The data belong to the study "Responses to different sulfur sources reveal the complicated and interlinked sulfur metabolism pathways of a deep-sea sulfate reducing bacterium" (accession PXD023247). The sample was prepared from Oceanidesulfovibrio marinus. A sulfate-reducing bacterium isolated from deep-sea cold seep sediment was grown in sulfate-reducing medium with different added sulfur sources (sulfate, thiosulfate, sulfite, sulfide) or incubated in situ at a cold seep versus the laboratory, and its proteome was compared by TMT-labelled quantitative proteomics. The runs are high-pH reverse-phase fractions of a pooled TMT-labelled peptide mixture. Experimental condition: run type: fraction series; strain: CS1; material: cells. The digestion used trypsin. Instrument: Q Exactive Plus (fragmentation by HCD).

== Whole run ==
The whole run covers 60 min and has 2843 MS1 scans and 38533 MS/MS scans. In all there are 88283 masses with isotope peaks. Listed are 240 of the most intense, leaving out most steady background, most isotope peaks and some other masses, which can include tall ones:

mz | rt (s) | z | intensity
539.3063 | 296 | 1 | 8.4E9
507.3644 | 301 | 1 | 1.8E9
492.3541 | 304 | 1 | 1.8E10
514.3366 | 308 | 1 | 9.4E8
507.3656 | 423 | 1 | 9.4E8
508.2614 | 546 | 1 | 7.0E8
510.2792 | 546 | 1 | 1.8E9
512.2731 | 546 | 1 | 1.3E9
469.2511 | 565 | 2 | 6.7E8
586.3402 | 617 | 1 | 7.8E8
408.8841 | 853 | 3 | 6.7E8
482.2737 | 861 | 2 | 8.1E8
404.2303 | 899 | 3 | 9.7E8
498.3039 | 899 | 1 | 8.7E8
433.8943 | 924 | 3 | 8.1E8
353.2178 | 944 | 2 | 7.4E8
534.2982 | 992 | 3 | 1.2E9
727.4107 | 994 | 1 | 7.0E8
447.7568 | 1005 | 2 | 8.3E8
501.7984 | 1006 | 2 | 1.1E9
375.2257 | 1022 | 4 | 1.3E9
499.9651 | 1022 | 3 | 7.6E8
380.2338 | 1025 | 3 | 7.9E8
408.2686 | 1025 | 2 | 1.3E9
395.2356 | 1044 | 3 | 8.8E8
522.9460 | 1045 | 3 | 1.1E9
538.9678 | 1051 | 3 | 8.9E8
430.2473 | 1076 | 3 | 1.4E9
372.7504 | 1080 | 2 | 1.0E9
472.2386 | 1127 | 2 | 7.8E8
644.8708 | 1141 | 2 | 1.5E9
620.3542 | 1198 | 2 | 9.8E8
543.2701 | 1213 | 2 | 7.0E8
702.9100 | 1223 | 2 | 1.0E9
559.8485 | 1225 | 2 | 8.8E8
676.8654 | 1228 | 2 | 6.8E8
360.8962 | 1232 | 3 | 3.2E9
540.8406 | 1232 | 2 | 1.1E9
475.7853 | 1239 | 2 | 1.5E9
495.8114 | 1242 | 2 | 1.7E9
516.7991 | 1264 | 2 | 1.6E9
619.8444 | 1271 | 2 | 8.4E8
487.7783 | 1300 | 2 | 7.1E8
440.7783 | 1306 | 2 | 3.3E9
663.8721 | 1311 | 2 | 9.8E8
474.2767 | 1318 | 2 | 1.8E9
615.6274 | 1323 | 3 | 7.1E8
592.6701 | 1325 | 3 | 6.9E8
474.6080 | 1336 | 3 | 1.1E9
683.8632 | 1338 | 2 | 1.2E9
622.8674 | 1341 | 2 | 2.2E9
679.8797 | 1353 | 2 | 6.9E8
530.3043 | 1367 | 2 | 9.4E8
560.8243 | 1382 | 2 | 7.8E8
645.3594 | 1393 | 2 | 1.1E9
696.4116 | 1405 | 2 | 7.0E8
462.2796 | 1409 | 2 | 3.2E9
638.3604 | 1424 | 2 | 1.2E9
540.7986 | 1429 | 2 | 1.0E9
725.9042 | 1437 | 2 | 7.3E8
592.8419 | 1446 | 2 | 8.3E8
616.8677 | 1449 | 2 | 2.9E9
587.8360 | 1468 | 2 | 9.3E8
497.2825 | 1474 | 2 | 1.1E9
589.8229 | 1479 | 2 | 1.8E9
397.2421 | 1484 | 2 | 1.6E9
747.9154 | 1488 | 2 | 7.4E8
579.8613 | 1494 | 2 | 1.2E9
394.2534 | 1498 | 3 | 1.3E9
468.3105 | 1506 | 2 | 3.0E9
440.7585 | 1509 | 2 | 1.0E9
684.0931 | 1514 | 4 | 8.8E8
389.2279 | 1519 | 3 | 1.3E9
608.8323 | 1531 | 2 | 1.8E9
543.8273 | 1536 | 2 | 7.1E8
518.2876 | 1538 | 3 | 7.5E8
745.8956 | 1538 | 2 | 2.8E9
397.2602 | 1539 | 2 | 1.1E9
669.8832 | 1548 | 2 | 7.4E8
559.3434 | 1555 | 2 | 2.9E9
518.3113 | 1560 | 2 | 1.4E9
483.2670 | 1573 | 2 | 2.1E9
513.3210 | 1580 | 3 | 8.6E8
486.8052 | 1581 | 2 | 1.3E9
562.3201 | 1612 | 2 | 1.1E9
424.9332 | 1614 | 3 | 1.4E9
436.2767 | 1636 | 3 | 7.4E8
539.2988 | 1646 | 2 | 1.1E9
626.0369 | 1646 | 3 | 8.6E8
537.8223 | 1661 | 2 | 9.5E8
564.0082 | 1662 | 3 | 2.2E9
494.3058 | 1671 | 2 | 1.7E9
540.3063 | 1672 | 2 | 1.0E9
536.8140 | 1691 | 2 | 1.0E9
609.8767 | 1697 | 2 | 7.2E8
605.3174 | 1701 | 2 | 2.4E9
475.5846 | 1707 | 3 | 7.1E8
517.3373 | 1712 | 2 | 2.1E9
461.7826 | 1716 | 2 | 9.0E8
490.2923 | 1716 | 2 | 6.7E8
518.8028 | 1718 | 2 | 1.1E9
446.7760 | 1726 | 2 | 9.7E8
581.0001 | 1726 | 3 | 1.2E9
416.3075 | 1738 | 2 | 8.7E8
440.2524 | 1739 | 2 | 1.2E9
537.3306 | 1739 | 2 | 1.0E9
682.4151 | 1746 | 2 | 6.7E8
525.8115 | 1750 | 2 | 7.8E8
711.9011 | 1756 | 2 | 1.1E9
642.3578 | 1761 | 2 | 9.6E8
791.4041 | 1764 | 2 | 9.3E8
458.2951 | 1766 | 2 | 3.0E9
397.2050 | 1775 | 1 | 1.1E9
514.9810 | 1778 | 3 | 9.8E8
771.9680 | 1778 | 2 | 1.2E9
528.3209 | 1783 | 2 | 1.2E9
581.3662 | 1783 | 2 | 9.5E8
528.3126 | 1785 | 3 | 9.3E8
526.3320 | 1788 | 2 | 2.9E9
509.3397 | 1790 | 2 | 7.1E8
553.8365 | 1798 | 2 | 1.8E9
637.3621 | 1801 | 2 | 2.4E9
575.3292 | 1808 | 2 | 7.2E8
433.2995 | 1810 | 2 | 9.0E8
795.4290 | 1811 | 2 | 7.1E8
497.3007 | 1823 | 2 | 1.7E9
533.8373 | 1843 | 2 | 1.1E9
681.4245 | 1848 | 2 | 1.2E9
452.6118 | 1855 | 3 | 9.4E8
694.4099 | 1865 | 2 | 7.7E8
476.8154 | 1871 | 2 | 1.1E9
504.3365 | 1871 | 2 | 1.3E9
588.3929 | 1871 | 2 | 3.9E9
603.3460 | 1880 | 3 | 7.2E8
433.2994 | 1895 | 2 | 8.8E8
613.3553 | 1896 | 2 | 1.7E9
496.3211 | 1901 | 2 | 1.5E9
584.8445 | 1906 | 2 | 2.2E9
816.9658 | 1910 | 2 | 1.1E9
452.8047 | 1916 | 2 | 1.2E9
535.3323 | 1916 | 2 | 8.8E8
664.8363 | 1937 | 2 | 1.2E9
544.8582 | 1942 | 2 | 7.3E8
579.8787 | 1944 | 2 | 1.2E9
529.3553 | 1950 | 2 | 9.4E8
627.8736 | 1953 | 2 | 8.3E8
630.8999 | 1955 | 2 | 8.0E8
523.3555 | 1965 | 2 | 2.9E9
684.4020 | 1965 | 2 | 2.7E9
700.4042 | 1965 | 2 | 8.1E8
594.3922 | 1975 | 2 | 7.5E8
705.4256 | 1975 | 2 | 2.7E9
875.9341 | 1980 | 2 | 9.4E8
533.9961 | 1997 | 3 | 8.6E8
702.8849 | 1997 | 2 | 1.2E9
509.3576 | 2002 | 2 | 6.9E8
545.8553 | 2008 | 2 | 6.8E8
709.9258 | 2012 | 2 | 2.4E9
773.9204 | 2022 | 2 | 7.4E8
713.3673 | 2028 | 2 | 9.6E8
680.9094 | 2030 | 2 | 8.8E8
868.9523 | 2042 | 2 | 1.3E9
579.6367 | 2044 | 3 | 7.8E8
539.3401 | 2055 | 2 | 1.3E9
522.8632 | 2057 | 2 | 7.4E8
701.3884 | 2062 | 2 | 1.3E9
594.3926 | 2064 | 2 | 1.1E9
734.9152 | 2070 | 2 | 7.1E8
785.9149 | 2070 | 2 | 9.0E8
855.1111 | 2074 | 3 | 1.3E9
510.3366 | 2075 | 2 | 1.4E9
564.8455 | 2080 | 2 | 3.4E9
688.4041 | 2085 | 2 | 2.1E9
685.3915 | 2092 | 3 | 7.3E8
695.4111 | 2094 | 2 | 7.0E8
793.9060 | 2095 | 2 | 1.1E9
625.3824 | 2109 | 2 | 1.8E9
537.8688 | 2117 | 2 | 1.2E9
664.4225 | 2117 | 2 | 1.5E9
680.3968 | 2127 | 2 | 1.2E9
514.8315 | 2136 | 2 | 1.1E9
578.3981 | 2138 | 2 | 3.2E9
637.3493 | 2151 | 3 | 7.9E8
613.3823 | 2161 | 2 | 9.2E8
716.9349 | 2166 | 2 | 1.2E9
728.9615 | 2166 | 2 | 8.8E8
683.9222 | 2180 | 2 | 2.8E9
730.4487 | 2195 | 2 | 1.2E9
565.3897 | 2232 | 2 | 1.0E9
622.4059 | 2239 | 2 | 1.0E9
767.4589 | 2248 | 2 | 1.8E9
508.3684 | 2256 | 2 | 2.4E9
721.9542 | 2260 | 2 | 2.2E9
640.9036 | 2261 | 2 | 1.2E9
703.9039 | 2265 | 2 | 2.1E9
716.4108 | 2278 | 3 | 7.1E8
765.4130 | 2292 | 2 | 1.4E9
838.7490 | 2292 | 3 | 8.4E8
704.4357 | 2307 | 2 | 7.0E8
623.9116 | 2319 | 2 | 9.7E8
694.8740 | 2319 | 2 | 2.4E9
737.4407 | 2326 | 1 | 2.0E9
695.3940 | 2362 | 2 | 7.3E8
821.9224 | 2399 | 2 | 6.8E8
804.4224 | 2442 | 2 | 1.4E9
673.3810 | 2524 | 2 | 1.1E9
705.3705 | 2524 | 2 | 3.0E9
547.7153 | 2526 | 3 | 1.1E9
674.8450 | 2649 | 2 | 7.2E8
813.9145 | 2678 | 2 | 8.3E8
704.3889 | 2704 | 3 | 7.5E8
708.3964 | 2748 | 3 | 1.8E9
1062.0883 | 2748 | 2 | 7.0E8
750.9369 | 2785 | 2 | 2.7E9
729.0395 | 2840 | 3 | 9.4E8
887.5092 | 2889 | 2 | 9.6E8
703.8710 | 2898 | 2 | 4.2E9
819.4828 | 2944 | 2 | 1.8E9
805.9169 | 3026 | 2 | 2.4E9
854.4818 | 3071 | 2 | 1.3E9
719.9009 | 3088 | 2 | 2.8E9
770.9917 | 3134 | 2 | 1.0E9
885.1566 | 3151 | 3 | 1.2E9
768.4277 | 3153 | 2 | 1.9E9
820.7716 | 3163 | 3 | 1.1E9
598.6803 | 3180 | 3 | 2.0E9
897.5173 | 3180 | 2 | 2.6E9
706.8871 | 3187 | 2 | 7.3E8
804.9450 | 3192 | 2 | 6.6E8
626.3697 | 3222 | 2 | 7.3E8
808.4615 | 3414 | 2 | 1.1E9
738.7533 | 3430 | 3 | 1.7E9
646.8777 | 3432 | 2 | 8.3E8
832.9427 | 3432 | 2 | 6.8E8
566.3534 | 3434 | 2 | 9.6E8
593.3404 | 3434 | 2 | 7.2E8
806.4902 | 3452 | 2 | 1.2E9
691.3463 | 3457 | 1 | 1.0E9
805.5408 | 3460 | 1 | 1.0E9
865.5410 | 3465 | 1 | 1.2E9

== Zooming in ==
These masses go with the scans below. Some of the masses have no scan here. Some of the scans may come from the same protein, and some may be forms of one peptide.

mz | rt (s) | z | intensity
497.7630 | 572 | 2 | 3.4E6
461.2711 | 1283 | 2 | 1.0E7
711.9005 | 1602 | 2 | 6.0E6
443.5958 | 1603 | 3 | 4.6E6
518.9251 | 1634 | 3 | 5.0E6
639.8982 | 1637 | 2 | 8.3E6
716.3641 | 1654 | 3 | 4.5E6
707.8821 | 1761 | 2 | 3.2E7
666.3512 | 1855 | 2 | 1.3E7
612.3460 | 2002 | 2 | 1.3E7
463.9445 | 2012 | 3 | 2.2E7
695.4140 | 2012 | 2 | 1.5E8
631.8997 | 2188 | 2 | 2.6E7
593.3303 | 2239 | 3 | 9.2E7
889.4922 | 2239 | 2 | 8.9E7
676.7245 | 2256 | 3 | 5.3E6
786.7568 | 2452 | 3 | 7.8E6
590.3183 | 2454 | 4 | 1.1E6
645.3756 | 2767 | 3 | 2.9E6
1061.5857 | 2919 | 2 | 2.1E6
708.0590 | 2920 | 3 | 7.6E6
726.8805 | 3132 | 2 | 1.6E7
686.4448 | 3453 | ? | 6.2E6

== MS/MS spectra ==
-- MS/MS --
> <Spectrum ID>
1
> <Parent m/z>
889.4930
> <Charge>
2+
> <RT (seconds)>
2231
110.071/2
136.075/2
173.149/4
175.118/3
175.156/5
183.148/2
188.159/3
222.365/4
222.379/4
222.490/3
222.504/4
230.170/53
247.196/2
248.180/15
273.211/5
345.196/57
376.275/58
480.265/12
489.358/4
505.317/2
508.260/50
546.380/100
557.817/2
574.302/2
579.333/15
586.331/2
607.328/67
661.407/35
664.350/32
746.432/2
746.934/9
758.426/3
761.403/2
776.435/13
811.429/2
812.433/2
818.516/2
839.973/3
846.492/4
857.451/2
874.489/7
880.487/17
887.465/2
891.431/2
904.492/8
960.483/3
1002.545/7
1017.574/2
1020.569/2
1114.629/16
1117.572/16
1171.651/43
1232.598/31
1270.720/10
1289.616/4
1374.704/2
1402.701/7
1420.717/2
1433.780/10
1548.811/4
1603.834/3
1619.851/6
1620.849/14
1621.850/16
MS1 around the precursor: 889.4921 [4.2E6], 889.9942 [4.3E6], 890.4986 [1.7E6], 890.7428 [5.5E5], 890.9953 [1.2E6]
Fragment annotation: 546.380 -> y3, 607.328 -> b3, 376.275 -> y1, 345.196 -> b1, 230.170 -> tag ion, 508.260 -> b2, 1171.651 -> y9, 661.407 -> y4, 664.350 -> b4, 1232.598 -> b9, 880.487 -> precursor-H2O++, 1114.629 -> y8, 1117.572 -> b8, 579.333 -> a3, 776.435 -> y5, 480.265 -> a2, 1433.780 -> y11, 1270.720 -> y10, 904.492 -> y6, 1402.701 -> b11, 1002.545 -> b7, 874.489 -> b6, 489.358 -> y2, 1289.616 -> b10, 846.492 -> a6, 758.426 -> y5-H2O, 887.465 -> y6-NH3, 586.331 -> y9++, 1374.704 -> a11, 136.075 -> Imm-Y, 761.403 -> b5, 1017.574 -> y7, 557.817 -> y8++
Best hit: [TMT6plex]-DYVGPLQDDGIK[TMT6plex]
Assignment confidence: secure, 99%
Protein: Pyridoxine 5'-phosphate synthase (pdxJ, A0A6P1ZJU8)

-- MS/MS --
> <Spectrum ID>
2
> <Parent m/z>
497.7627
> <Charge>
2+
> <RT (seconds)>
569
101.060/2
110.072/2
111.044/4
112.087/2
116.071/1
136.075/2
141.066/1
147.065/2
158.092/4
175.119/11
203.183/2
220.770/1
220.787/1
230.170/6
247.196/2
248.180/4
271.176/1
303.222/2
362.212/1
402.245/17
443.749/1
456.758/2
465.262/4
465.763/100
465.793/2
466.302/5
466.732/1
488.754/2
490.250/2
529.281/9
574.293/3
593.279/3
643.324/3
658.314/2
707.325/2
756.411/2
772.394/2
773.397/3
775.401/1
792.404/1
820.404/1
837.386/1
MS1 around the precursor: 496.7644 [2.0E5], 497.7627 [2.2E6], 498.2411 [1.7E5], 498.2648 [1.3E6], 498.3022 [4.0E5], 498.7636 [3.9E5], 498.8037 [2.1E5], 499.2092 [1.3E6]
Fragment annotation: 465.763 -> precursor-CH4SO++, 402.245 -> y4, 175.119 -> y1, 529.281 -> b3-CH4SO, 230.170 -> tag ion, 158.092 -> y1-NH3, 593.279 -> b3, 643.324 -> b5-CH4SO, 303.222 -> a1, 756.411 -> b6-CH4SO, 112.087 -> Imm-R-NH3, 488.754 -> precursor-H2O++, 707.325 -> b5, 820.404 -> b6, 271.176 -> y2-NH3
Best hit: [TMT6plex]-TM[Oxidation]DGGLR
Assignment confidence: probable, 95%
Protein: histidine kinase (DQK91_00690, A0A6P1ZL03)

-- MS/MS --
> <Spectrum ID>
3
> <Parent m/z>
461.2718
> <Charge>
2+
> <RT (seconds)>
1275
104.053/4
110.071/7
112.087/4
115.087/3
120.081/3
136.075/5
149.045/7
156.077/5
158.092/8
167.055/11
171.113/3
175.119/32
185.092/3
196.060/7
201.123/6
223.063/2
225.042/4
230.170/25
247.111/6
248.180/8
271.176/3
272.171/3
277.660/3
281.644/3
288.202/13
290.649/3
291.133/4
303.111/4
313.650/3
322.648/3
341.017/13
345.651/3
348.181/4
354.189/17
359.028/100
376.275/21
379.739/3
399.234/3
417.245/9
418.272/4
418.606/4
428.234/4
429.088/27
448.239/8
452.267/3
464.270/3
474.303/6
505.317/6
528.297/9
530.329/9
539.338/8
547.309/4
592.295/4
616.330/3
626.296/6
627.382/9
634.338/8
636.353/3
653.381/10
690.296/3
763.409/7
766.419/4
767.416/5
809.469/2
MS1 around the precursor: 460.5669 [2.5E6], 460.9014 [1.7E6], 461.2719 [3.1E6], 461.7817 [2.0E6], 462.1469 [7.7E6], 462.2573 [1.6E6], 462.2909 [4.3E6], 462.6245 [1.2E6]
Fragment annotation: no assignments
Best hit: none found

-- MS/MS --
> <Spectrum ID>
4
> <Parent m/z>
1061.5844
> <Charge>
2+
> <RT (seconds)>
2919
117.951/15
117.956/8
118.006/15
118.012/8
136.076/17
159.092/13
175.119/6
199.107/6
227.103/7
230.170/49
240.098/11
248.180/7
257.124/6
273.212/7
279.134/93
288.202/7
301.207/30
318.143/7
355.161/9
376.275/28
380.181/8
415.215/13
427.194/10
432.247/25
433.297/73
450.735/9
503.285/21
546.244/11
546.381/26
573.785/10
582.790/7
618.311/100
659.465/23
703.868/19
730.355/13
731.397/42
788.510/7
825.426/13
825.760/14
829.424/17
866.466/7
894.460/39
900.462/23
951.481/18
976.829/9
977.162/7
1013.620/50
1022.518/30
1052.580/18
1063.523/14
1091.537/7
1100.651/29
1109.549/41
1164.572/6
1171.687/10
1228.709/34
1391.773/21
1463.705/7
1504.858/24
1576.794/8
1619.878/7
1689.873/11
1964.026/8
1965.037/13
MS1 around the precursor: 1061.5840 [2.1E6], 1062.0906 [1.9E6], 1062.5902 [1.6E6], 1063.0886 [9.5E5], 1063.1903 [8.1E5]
Fragment annotation: 618.311 -> b4, 433.297 -> y2, 1013.620 -> y7, 230.170 -> tag ion, 731.397 -> b5, 1109.549 -> b9, 894.460 -> b6, 1228.709 -> y10, 301.207 -> b1, 1022.518 -> b8, 1100.651 -> y8, 376.275 -> y1, 546.381 -> y3, 432.247 -> b2, 1504.858 -> y12, 659.465 -> y4, 1391.773 -> y11, 503.285 -> b3, 1052.580 -> precursor-H2O++, 951.481 -> b7, 136.076 -> Imm-Y, 1689.873 -> b14, 1171.687 -> y9, 355.161 -> int(PQE), 1576.794 -> b13, 273.212 -> a1, 866.466 -> a6, 1619.878 -> y13, 1463.705 -> b12, 788.510 -> y5, 1091.537 -> b9-H2O
Best hit: [TMT6plex]-AMADLYGASPQELIGK[TMT6plex]
Assignment confidence: secure, 99%
Protein: histidine kinase (DQK91_00690, A0A6P1ZL03)

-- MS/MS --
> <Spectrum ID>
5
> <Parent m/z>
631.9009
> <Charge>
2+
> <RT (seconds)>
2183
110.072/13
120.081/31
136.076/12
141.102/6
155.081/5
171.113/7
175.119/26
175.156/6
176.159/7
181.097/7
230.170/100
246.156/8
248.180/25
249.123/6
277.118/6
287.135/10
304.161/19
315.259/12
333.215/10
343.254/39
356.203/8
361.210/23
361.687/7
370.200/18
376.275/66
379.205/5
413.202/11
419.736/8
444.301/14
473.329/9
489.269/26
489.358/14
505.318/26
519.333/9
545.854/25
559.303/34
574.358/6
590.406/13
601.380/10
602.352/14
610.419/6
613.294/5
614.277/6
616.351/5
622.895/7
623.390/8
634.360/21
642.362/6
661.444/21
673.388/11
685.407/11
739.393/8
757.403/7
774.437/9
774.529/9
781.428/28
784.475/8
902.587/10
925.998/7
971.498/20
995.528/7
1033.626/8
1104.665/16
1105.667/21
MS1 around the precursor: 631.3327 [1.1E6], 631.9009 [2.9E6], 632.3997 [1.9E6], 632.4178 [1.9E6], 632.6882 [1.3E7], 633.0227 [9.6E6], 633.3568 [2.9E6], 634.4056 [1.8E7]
Fragment annotation: 230.170 -> tag ion, 376.275 -> y1, 489.269 -> b2, 361.210 -> b1, 661.444 -> y4, 489.358 -> y2, 602.352 -> b3, 590.406 -> y3, 673.388 -> b4, 333.215 -> a1, 902.587 -> y6, 774.529 -> y5, 774.437 -> b5, 623.390 -> precursor-NH3++, 622.895 -> precursor-H2O++, 757.403 -> b5-NH3, 574.358 -> a3
Best hit: [TMT6plex]-MQIATLK[TMT6plex]
Assignment confidence: secure, 99%
Protein: DctP family TRAP transporter solute-binding subunit (E8L03_00915, A0ABX6NCU5)

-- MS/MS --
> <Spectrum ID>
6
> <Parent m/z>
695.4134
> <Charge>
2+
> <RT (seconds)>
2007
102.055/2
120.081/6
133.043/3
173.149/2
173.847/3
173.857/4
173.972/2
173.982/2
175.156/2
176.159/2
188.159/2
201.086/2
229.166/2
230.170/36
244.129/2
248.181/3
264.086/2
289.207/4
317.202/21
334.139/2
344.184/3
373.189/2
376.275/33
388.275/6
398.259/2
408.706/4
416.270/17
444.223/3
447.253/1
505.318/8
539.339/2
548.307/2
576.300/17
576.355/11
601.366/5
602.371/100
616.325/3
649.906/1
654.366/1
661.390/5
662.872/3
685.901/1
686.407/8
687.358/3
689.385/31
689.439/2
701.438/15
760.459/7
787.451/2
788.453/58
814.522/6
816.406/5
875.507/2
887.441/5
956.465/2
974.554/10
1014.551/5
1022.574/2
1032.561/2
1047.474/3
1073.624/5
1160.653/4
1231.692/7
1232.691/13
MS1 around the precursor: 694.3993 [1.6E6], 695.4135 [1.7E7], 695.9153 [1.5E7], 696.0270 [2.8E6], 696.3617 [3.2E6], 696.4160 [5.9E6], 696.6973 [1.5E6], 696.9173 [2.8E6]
Fragment annotation: 602.371 -> y3, 788.453 -> b5, 230.170 -> tag ion, 376.275 -> y1, 689.385 -> b4, 317.202 -> b1, 416.270 -> b2, 576.300 -> b3, 701.438 -> y4, 974.554 -> y6, 505.318 -> y2, 686.407 -> precursor-H2O++, 760.459 -> a5, 814.522 -> y5, 388.275 -> a2, 661.390 -> a4, 1073.624 -> y7, 1014.551 -> b7, 289.207 -> a1, 133.043 -> Imm-C(cam), 548.307 -> a3, 373.189 -> int(VC[Carbamidomethyl]L), 398.259 -> b2-H2O, 102.055 -> Imm-E
Best hit: [TMT6plex]-SVC[Carbamidomethyl]LVPEK[TMT6plex]
Assignment confidence: secure, 99%
Protein: Pyridoxine 5'-phosphate synthase (pdxJ, A0A6P1ZJU8)

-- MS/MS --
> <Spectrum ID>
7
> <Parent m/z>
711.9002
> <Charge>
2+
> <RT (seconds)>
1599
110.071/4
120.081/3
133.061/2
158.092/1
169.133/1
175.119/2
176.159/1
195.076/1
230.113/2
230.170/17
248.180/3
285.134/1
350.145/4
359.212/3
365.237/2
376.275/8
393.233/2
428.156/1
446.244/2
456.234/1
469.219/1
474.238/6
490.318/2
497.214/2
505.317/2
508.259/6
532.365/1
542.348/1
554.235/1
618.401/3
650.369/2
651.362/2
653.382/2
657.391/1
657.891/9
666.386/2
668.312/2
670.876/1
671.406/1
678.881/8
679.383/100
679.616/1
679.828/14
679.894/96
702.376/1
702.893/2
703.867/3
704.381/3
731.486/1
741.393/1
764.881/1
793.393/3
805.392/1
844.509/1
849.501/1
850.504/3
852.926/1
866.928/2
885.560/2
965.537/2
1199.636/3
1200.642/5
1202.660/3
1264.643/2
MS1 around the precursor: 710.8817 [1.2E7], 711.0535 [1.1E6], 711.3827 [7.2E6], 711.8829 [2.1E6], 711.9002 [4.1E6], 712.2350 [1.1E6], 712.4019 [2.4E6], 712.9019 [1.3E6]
Fragment annotation: 679.894 -> precursor-CH4SO++, 230.170 -> tag ion, 376.275 -> y1, 474.238 -> b2, 359.212 -> b1, 618.401 -> y3, 702.893 -> precursor-H2O++, 885.560 -> y6-CH4SO, 446.244 -> a2, 505.317 -> y2, 731.486 -> y4, 741.393 -> b5-CH4SO, 805.392 -> b5
Best hit: [TMT6plex]-EDM[Oxidation]AIIEK[TMT6plex]
Assignment confidence: probable, 90%
Protein: DctP family TRAP transporter solute-binding subunit (E8L03_00915, A0ABX6NCU5)

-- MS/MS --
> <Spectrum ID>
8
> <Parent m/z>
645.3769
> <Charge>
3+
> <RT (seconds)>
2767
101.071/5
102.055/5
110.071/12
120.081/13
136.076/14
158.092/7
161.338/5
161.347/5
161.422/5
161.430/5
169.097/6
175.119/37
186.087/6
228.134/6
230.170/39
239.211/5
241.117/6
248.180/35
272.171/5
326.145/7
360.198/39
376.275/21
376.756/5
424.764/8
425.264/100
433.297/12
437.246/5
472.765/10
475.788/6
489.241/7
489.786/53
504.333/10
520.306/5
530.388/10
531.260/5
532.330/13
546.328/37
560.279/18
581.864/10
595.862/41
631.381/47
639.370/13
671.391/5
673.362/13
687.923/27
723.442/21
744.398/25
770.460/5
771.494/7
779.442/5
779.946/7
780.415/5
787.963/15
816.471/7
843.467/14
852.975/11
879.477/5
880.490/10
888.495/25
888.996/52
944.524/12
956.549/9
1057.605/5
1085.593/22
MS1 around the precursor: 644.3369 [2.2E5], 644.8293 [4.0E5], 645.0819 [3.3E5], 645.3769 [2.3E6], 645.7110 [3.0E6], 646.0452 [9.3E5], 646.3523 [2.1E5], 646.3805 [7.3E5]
Fragment annotation: 425.264 -> b3++, 489.786 -> b4++, 631.381 -> b7++, 595.862 -> b6++, 360.198 -> y3, 230.170 -> tag ion, 175.119 -> y1, 546.328 -> b5++, 687.923 -> b8++, 744.398 -> y7, 1085.593 -> y10, 723.442 -> b9++, 560.279 -> y5, 787.963 -> b10++, 843.467 -> y8, 120.081 -> Imm-F, 673.362 -> y6, 639.370 -> precursor-H2O+++, 956.549 -> y9, 816.471 -> b11++, 158.092 -> y1-NH3, 489.241 -> y4, 779.946 -> y12++ iso1, 186.087 -> int(GQ), 779.442 -> y12++, 102.055 -> Imm-E, 101.071 -> Imm-Q
Best hit: [TMT6plex]-FK[TMT6plex]DELVALAEGQR
Assignment confidence: secure, 99%
Protein: histidine kinase (DQK91_00690, A0A6P1ZL03)
Likely also present: [TMT6plex]-LSSELNAIVQEM[Oxidation]K[TMT6plex], 3+, precursor 646.03. Ions: 376.275 -> y1, 780.415 -> y4, 879.477 -> y5, 944.524 -> b7, 1057.605 -> b8

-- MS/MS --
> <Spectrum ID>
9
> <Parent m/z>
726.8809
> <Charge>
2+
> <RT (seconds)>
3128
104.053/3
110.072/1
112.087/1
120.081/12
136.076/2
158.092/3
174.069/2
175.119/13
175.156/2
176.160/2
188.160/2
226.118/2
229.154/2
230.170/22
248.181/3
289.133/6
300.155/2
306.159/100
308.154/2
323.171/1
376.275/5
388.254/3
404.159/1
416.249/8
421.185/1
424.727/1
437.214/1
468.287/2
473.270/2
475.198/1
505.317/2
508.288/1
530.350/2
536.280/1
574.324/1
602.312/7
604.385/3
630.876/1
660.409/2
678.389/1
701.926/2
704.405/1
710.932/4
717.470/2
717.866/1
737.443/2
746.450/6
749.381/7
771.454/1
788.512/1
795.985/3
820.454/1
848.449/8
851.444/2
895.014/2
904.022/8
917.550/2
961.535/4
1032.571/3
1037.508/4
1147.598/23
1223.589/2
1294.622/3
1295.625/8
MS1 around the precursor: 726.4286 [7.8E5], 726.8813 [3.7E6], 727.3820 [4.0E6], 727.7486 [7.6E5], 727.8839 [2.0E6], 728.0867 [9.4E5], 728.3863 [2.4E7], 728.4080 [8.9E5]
Fragment annotation: 306.159 -> y2, 1147.598 -> b8, 230.170 -> tag ion, 175.119 -> y1, 120.081 -> Imm-F, 848.449 -> b5, 416.249 -> b1, 602.312 -> b3, 749.381 -> b4, 289.133 -> y2-NH3, 1037.508 -> y9, 961.535 -> b6, 158.092 -> y1-NH3, 388.254 -> a1, 1032.571 -> b7, 104.053 -> Imm-M, 851.444 -> y7, 473.270 -> b2, 300.155 -> int(LAD), 112.087 -> Imm-R-NH3, 820.454 -> a5, 574.324 -> a3, 404.159 -> y3-NH3, 475.198 -> y4-NH3, 717.866 -> precursor-H2O++, 421.185 -> y3
Best hit: [TMT6plex]-WGEFVLADMR
Assignment confidence: secure, 99%
Protein: UDP-glucose 4-epimerase (galE, A0ABX6NNA8)

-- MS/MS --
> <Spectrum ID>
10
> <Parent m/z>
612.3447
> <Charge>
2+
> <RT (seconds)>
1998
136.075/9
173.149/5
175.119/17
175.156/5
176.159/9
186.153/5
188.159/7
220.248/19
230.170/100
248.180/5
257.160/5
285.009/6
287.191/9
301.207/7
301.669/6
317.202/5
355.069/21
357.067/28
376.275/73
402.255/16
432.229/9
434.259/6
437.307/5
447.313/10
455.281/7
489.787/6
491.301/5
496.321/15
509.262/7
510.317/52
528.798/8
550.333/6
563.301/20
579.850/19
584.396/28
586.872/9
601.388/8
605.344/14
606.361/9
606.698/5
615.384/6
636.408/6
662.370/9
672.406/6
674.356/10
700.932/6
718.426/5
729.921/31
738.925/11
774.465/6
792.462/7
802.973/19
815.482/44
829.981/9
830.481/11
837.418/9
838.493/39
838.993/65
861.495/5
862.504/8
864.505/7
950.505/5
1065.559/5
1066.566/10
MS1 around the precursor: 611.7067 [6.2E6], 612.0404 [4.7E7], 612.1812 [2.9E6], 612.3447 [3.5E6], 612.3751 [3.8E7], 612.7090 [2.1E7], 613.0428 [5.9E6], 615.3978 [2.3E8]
Fragment annotation: 230.170 -> tag ion, 175.119 -> y1, 674.356 -> b4, 136.075 -> Imm-Y, 837.418 -> b5, 432.229 -> b2, 792.462 -> y6, 550.333 -> y4, 257.160 -> y2-NH3, 317.202 -> b1, 950.505 -> b6
Best hit: [TMT6plex]-SDLEYIVR
Assignment confidence: probable, 90%
Protein: UDP-glucose 4-epimerase (galE, A0ABX6NNA8)
Likely also present: [TMT6plex]-GFEVK[TMT6plex]PLNDK[TMT6plex], 3+, precursor 612.04. Ions: 376.275 -> y1, 434.259 -> b2, 491.301 -> y2, 563.301 -> b3, 605.344 -> y3, 662.370 -> b4, 718.426 -> y4, 815.482 -> y5

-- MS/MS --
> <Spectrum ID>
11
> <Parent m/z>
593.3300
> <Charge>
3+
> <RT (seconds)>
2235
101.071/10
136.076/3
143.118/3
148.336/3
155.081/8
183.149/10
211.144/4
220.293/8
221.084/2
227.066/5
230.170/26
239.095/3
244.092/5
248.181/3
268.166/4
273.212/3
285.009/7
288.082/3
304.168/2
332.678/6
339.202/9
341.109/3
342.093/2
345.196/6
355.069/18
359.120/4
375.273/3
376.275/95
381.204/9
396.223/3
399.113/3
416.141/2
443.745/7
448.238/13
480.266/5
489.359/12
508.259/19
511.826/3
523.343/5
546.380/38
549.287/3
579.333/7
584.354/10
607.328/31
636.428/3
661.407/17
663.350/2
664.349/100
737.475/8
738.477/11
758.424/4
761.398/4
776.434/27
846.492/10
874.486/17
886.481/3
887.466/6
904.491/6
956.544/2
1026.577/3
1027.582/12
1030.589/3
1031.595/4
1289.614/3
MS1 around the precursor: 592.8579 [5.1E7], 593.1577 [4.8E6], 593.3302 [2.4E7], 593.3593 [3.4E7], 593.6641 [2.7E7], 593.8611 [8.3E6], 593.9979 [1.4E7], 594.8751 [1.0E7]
Same neutral mass as scan 1, in a different charge state and at about the same time. The peaks in common include that scan's b6, b10, y1, y2, y3, y4, y5 and y6.
Fragment annotation: 664.349 -> b4, 376.275 -> y1, 546.380 -> y3, 607.328 -> b3, 776.434 -> y5, 230.170 -> tag ion, 508.259 -> b2, 874.486 -> b6, 661.407 -> y4, 489.359 -> y2, 183.149 -> int(PL-CO), 846.492 -> a6, 101.071 -> Imm-Q, 339.202 -> int(PLQ), 155.081 -> int(GP), 443.745 -> y6-H2O++, 579.333 -> a3, 345.196 -> b1, 887.466 -> y6-NH3, 904.491 -> y6, 480.266 -> a2, 244.092 -> int(QD), 211.144 -> int(PL), 758.424 -> y5-H2O, 359.120 -> int(QDD), 268.166 -> int(GPL), 761.398 -> b5, 396.223 -> int(GPLQ), 1289.614 -> b10, 886.481 -> y6-H2O, 136.076 -> Imm-Y, 288.082 -> int(DDG), 416.141 -> int(QDDG)
Best hit: [TMT6plex]-DYVGPLQDDGIK[TMT6plex]
Assignment confidence: secure, 99%
Protein: Pyridoxine 5'-phosphate synthase (pdxJ, A0A6P1ZJU8)

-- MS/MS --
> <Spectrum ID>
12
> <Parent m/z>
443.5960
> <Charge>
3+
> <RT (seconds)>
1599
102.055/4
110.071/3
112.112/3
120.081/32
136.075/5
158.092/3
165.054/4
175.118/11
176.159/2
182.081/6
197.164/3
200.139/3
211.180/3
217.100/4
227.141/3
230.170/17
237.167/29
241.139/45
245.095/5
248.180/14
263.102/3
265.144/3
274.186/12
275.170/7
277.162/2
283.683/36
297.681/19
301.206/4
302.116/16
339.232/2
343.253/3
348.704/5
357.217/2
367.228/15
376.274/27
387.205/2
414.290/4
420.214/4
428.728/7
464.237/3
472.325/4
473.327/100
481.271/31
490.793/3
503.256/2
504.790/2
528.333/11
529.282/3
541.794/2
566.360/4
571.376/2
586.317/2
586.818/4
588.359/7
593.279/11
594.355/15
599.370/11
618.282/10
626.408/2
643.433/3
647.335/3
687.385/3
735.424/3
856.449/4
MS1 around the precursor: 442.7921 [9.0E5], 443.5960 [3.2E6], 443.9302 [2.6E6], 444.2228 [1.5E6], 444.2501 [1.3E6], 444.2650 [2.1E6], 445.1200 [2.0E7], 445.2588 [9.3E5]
Fragment annotation: 473.327 -> y2, 241.139 -> b2++, 120.081 -> Imm-F, 481.271 -> b2, 237.167 -> y2++, 376.274 -> y1, 297.681 -> b3++, 230.170 -> tag ion, 367.228 -> b1, 594.355 -> b3, 588.359 -> y3, 428.728 -> b5++, 856.449 -> b5, 566.360 -> a3, 420.214 -> b5-NH3++, 110.071 -> Imm-H, 735.424 -> y4, 263.102 -> int(FD), 339.232 -> a1
Best hit: [TMT6plex]-HNLFDPK[TMT6plex]
Assignment confidence: secure, 99%
Protein: asparagine synthase (glutamine-hydrolyzing) (asnB, A0ABX6NJ52)
Likely also present: [TMT6plex]-ALNAIDNDVR, 3+, precursor 443.92. Ions: 175.118 -> y1, 274.186 -> y2, 414.290 -> b2, 503.256 -> y4, 528.333 -> b3, 599.370 -> b4, 618.282 -> y5

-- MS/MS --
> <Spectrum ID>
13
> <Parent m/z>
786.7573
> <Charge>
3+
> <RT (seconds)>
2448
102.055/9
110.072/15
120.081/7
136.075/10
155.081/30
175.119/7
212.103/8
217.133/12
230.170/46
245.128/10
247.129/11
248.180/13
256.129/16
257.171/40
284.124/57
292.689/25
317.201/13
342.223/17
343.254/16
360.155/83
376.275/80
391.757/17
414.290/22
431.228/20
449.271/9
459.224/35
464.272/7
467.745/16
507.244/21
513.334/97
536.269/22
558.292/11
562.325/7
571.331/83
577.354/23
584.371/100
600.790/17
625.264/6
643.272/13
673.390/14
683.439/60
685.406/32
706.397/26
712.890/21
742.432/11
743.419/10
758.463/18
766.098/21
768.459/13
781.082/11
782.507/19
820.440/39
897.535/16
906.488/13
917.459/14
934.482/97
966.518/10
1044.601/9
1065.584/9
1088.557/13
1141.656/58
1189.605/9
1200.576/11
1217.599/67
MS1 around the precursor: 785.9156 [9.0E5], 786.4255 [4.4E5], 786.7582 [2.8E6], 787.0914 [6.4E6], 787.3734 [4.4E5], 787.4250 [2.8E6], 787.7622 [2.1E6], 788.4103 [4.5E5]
Fragment annotation: 584.371 -> y3, 934.482 -> b6, 513.334 -> y2, 360.155 -> int(PFD), 571.331 -> y8++, 376.275 -> y1, 1217.599 -> b9, 683.439 -> y4, 1141.656 -> y8, 284.124 -> int(PGE), 230.170 -> tag ion, 257.171 -> y2++, 820.440 -> b5, 459.224 -> int(PFDV), 155.081 -> int(PG), 706.397 -> b4, 292.689 -> y3++, 577.354 -> b3, 414.290 -> b2, 712.890 -> y11++, 782.507 -> y5, 342.223 -> y4++, 391.757 -> y5++, 897.535 -> y6, 343.254 -> b1, 110.072 -> Imm-H, 917.459 -> b6-NH3, 906.488 -> a6, 643.272 -> int(PGEPFD), 1088.557 -> b8, 217.133 -> int(PF-CO), 781.082 -> precursor-NH3+++, 1200.576 -> b9-NH3, 558.292 -> int(PFDVV), 136.075 -> Imm-Y, 245.128 -> int(PF), 1189.605 -> a9, 102.055 -> Imm-E, 449.271 -> y6++, 1044.601 -> y7, 212.103 -> int(NP), 120.081 -> Imm-F, 562.325 -> y8-H2O++
Best hit: [TMT6plex]-LAYENNPGEPFDVVAHK[TMT6plex]
Assignment confidence: secure, 99%
Protein: DctP family TRAP transporter solute-binding subunit (E8L03_00915, A0ABX6NCU5)

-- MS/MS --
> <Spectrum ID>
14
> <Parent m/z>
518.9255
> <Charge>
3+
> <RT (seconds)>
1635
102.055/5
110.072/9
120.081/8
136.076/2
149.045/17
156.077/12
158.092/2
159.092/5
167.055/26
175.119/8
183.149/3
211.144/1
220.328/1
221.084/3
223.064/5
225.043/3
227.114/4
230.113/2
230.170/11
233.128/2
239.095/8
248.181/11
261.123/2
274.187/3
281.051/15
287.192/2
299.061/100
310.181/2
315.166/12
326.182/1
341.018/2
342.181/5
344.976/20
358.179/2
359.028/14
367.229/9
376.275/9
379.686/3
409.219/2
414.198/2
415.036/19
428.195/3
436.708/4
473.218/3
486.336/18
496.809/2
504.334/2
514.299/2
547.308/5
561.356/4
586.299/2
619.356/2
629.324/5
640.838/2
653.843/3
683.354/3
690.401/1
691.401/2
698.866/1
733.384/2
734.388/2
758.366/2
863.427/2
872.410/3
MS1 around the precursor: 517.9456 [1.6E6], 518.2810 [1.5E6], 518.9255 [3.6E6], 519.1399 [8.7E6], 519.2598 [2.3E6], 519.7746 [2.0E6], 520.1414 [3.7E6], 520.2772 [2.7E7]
Fragment annotation: 315.166 -> b3++, 156.077 -> y1, 230.170 -> tag ion, 367.229 -> b1, 110.072 -> Imm-H, 120.081 -> Imm-F, 102.055 -> Imm-E, 629.324 -> b3, 342.181 -> y6++, 436.708 -> b5++, 227.114 -> y2, 872.410 -> b5, 379.686 -> b4++, 683.354 -> y6, 428.195 -> b5-NH3++, 473.218 -> y4, 358.179 -> int(PLM[Oxidation]), 409.219 -> y4-CH4SO, 758.366 -> b4, 514.299 -> b2, 619.356 -> y6-CH4SO, 310.181 -> y6-CH4SO++, 586.299 -> y5, 326.182 -> y3
Best hit: [TMT6plex]-HFDENPLM[Oxidation]VAH
Assignment confidence: secure, 99%
Protein: histidine kinase (DQK91_00690, A0A6P1ZL03)

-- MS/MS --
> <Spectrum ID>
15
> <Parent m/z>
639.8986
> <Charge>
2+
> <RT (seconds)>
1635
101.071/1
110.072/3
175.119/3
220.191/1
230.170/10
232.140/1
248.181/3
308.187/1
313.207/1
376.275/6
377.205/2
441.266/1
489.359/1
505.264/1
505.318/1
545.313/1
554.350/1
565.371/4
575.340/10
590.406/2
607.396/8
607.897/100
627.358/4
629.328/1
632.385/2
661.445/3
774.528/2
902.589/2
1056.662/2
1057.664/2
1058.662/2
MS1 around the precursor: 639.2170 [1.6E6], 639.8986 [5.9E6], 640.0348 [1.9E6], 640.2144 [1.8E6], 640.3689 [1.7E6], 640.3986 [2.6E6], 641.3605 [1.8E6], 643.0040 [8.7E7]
Relative to scan 5, the neutral mass is about 16.00 Da heavier. The peaks in common include scan 5's y1, y2, y3, y4, y5 and y6. Shifted by that mass: scan 5's b1 to 377.205, b2 to 505.264.
Fragment annotation: 607.897 -> precursor-CH4SO++, 230.170 -> tag ion, 376.275 -> y1, 661.445 -> y4, 590.406 -> y3, 377.205 -> b1, 902.589 -> y6, 774.528 -> y5, 441.266 -> b2-CH4SO, 554.350 -> b3-CH4SO, 489.359 -> y2, 505.264 -> b2, 101.071 -> Imm-Q
Best hit: [TMT6plex]-M[Oxidation]QIATLK[TMT6plex]
Assignment confidence: probable, 90%
Protein: DctP family TRAP transporter solute-binding subunit (E8L03_00915, A0ABX6NCU5)

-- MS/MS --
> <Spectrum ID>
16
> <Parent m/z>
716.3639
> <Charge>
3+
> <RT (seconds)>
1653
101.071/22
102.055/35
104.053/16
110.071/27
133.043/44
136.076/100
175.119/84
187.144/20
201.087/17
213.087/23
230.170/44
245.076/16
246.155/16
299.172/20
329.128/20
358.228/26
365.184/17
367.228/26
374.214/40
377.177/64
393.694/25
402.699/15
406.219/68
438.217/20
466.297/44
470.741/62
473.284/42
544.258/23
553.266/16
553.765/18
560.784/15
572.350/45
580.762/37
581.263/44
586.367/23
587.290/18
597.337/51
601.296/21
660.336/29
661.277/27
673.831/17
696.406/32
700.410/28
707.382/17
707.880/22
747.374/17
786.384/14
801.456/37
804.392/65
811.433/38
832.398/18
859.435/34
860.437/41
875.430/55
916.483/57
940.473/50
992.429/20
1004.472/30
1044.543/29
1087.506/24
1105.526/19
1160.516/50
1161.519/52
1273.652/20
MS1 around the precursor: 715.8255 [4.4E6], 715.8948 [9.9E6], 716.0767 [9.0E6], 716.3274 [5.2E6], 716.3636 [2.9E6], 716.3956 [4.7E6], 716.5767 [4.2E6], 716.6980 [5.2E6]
Fragment annotation: 136.076 -> Imm-Y, 175.119 -> y1, 406.219 -> b5++, 470.741 -> b6++, 916.483 -> y8, 597.337 -> b3, 940.473 -> b6, 230.170 -> tag ion, 466.297 -> b2, 473.284 -> y4, 374.214 -> y3, 811.433 -> b5, 801.456 -> y7, 102.055 -> Imm-E, 696.406 -> b4, 1044.543 -> y9, 700.410 -> y6, 110.071 -> Imm-H, 367.228 -> b1, 586.367 -> y5, 101.071 -> Imm-Q, 299.172 -> b3++, 832.398 -> y14-H2O++, 246.155 -> y2, 245.076 -> int(DE), 104.053 -> Imm-M
Best hit: [TMT6plex]-HVMVDEYQDTNLVQAR
Assignment confidence: secure, 99%
Protein: DNA 3'-5' helicase (DQK91_10835, A0A6P1ZFX8)

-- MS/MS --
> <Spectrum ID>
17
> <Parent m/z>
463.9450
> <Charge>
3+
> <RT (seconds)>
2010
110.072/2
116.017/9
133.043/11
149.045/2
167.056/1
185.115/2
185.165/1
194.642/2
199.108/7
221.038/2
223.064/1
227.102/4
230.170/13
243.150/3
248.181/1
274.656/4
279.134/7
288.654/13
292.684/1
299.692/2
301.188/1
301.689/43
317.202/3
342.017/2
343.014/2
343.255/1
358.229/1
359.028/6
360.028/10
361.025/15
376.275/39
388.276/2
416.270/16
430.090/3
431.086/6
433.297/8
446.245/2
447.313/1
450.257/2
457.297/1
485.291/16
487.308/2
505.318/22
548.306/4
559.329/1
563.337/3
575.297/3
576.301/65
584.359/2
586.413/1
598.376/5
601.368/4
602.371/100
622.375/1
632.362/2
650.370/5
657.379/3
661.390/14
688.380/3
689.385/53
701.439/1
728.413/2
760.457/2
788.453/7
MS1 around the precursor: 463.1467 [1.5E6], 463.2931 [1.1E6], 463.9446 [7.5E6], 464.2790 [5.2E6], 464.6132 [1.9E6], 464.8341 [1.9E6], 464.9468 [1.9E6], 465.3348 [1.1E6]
The same neutral mass as scan 6, at another charge and at about the same time. Shared peaks include that scan's b2, b3, b4, b5, y1, y2, y3 and y4.
Fragment annotation: 602.371 -> y3, 576.301 -> b3, 689.385 -> b4, 301.689 -> y3++, 376.275 -> y1, 505.318 -> y2, 416.270 -> b2, 661.390 -> a4, 230.170 -> tag ion, 133.043 -> Imm-C(cam), 788.453 -> b5, 199.108 -> int(PE-CO), 548.306 -> a3, 227.102 -> int(PE), 317.202 -> b1, 487.308 -> y2-H2O, 584.359 -> y3-H2O, 388.276 -> a2, 760.457 -> a5, 292.684 -> y3-H2O++, 701.439 -> y4
Best hit: [TMT6plex]-SVC[Carbamidomethyl]LVPEK[TMT6plex]
Assignment confidence: secure, 99%
Protein: Pyridoxine 5'-phosphate synthase (pdxJ, A0A6P1ZJU8)

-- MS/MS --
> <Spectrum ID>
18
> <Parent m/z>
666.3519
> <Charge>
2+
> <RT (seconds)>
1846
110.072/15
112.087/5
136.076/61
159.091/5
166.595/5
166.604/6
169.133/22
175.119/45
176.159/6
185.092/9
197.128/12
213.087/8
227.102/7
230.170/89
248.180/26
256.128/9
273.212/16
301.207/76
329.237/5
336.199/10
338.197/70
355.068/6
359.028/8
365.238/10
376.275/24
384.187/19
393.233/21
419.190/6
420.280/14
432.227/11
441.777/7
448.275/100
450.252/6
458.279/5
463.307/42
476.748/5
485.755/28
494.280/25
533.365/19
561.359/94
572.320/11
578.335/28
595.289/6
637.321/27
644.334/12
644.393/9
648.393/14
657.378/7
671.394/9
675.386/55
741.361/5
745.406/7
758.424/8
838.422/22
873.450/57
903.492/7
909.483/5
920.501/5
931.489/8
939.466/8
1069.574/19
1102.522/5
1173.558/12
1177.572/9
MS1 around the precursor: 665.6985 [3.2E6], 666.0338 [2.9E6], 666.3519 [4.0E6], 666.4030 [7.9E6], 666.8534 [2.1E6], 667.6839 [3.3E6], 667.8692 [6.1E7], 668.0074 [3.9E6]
Fragment annotation: 230.170 -> tag ion, 136.076 -> Imm-Y, 175.119 -> y1, 494.280 -> b2, 838.422 -> y7, 393.233 -> b1, 384.187 -> y3-NH3, 365.238 -> a1, 931.489 -> b6, 939.466 -> y8, 903.492 -> a6, 745.406 -> b5, 159.091 -> Imm-W, 112.087 -> Imm-R-NH3, 741.361 -> y6
Best hit: [TMT6plex]-YTPPGWPER
Assignment confidence: secure, 99%
Protein: DNA 3'-5' helicase (DQK91_10835, A0A6P1ZFX8)

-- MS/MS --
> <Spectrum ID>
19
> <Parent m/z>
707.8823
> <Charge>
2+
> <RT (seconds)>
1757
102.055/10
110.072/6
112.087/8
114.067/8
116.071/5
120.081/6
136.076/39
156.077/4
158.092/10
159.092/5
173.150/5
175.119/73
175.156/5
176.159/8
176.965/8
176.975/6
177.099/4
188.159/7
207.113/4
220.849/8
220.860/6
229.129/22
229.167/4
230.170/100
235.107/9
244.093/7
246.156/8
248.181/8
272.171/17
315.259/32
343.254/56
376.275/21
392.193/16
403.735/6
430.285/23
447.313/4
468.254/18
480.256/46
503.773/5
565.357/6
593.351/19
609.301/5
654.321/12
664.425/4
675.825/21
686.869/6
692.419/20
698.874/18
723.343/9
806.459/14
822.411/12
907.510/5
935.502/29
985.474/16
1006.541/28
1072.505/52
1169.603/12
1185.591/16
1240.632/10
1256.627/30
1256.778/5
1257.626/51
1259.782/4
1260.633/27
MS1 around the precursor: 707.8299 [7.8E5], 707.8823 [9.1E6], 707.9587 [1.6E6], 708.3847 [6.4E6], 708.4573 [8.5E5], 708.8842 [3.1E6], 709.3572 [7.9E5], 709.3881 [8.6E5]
Fragment annotation: 230.170 -> tag ion, 175.119 -> y1, 343.254 -> b1, 1072.505 -> y9, 480.256 -> y4, 136.076 -> Imm-Y, 315.259 -> a1, 935.502 -> b6, 1006.541 -> b7, 430.285 -> b2, 229.129 -> y2-NH3, 692.419 -> b4, 593.351 -> b3, 698.874 -> precursor-H2O++, 392.193 -> y3-NH3, 985.474 -> y8, 806.459 -> b5, 1169.603 -> b8, 822.411 -> y7, 158.092 -> y1-NH3, 102.055 -> Imm-E, 1240.632 -> b9, 235.107 -> int(AY), 723.343 -> y6, 112.087 -> Imm-R-NH3, 246.156 -> y2, 244.093 -> int(NE), 565.357 -> a3, 907.510 -> a6, 609.301 -> y5, 207.113 -> int(AY-CO), 664.425 -> a4
Best hit: [TMT6plex]-LSYVNEAYAR
Assignment confidence: secure, 99%
Protein: histidine kinase (DQK91_00690, A0A6P1ZL03)

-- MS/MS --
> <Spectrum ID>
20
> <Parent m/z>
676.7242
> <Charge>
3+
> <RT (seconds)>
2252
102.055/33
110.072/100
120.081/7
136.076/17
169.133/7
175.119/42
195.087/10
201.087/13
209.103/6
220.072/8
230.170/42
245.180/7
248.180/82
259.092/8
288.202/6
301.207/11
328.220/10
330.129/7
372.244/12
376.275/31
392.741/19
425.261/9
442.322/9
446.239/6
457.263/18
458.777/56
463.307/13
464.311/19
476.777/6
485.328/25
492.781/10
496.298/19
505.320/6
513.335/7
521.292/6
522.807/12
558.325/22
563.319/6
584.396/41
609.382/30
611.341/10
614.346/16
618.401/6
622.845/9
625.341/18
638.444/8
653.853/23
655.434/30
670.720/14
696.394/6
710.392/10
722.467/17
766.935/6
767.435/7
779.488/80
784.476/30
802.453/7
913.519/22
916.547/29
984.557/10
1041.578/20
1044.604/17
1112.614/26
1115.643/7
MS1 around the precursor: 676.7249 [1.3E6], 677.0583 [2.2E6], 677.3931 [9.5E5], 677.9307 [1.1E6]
Fragment annotation: 110.072 -> Imm-H, 779.488 -> y7, 458.777 -> y8++, 230.170 -> tag ion, 175.119 -> y1, 584.396 -> b4, 102.055 -> Imm-E, 655.434 -> b5, 784.476 -> b6, 609.382 -> y5, 916.547 -> y8, 1112.614 -> b10, 485.328 -> b3, 653.853 -> b12++, 913.519 -> b7, 558.325 -> y11++, 1041.578 -> b9, 496.298 -> y4, 625.341 -> b11++, 722.467 -> y6, 1044.604 -> y10, 670.720 -> precursor-H2O+++, 201.087 -> int(AE), 522.807 -> y10++, 372.244 -> b2, 301.207 -> b1, 195.087 -> int(HG), 710.392 -> b13++, 984.557 -> b8, 425.261 -> y3, 622.845 -> y12++, 259.092 -> int(EE), 1115.643 -> y11, 330.129 -> int(AEE), 802.453 -> b15++, 767.435 -> b14++ iso1, 288.202 -> y2, 766.935 -> b14++, 209.103 -> int(AH)
Best hit: [TMT6plex]-AALVAEEAGAHGIIAHLR
Assignment confidence: secure, 99%
Protein: Pyridoxine 5'-phosphate synthase (pdxJ, A0A6P1ZJU8)

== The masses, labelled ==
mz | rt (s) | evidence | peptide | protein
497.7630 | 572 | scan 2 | [TMT6plex]-TM[Oxidation]DGGLR | histidine kinase (A0A6P1ZL03)
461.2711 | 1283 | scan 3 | unknown | -
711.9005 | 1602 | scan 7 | [TMT6plex]-EDM[Oxidation]AIIEK[TMT6plex] | DctP family TRAP transporter solute-binding subunit (A0ABX6NCU5)
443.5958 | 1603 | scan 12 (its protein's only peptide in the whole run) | [TMT6plex]-HNLFDPK[TMT6plex] | asnB (rests on one peptide)
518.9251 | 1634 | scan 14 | [TMT6plex]-HFDENPLM[Oxidation]VAH | histidine kinase (A0A6P1ZL03)
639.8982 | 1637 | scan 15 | [TMT6plex]-M[Oxidation]QIATLK[TMT6plex] | DctP family TRAP transporter solute-binding subunit (A0ABX6NCU5)
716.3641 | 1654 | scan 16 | [TMT6plex]-HVMVDEYQDTNLVQAR | DNA 3'-5' helicase (A0A6P1ZFX8)
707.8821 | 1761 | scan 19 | [TMT6plex]-LSYVNEAYAR | histidine kinase (A0A6P1ZL03)
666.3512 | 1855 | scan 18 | [TMT6plex]-YTPPGWPER | DNA 3'-5' helicase (A0A6P1ZFX8)
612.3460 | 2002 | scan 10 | [TMT6plex]-SDLEYIVR | galE
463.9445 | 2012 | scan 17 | [TMT6plex]-SVC[Carbamidomethyl]LVPEK[TMT6plex] | pdxJ
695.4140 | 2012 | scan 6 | [TMT6plex]-SVC[Carbamidomethyl]LVPEK[TMT6plex] | pdxJ
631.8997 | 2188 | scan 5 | [TMT6plex]-MQIATLK[TMT6plex] | DctP family TRAP transporter solute-binding subunit (A0ABX6NCU5)
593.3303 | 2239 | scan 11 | [TMT6plex]-DYVGPLQDDGIK[TMT6plex] | pdxJ
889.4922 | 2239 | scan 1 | [TMT6plex]-DYVGPLQDDGIK[TMT6plex] | pdxJ
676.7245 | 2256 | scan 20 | [TMT6plex]-AALVAEEAGAHGIIAHLR | pdxJ
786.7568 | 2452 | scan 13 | [TMT6plex]-LAYENNPGEPFDVVAHK[TMT6plex] | DctP family TRAP transporter solute-binding subunit (A0ABX6NCU5)
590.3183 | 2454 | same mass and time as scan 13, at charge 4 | [TMT6plex]-LAYENNPGEPFDVVAHK[TMT6plex] | DctP family TRAP transporter solute-binding subunit (A0ABX6NCU5)
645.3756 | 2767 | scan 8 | [TMT6plex]-FK[TMT6plex]DELVALAEGQR | histidine kinase (A0A6P1ZL03)
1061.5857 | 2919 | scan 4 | [TMT6plex]-AMADLYGASPQELIGK[TMT6plex] | histidine kinase (A0A6P1ZL03)
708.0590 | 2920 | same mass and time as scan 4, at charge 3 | [TMT6plex]-AMADLYGASPQELIGK[TMT6plex] | histidine kinase (A0A6P1ZL03)
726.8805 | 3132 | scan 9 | [TMT6plex]-WGEFVLADMR | galE
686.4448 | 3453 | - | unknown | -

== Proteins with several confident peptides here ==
- Scans 1, 6, 11, 17 and 20: 3 peptides of Pyridoxine 5'-phosphate synthase (pdxJ, A0A6P1ZJU8). These scans cover residues 28-45, 88-95 and 116-127 of its 241 residues.
- Scans 2, 4, 8, 14 and 19: 5 peptides of histidine kinase (DQK91_00690, A0A6P1ZL03). These scans cover residues 197-206, 340-350, 392-404, 414-420 and 489-504 of its 970 residues.
- Scans 5, 7, 13 and 15: 3 peptides of DctP family TRAP transporter solute-binding subunit (E8L03_00915, A0ABX6NCU5). These scans cover residues 33-49, 178-184 and 280-287 of its 331 residues.
- Scans 9 and 10: 2 peptides of UDP-glucose 4-epimerase (galE, A0ABX6NNA8). These scans cover residues 47-56 and 310-317 of its 329 residues.
- Scans 16 and 18: 2 peptides of DNA 3'-5' helicase (DQK91_10835, A0A6P1ZFX8). These scans cover residues 101-109 and 222-237 of its 726 residues.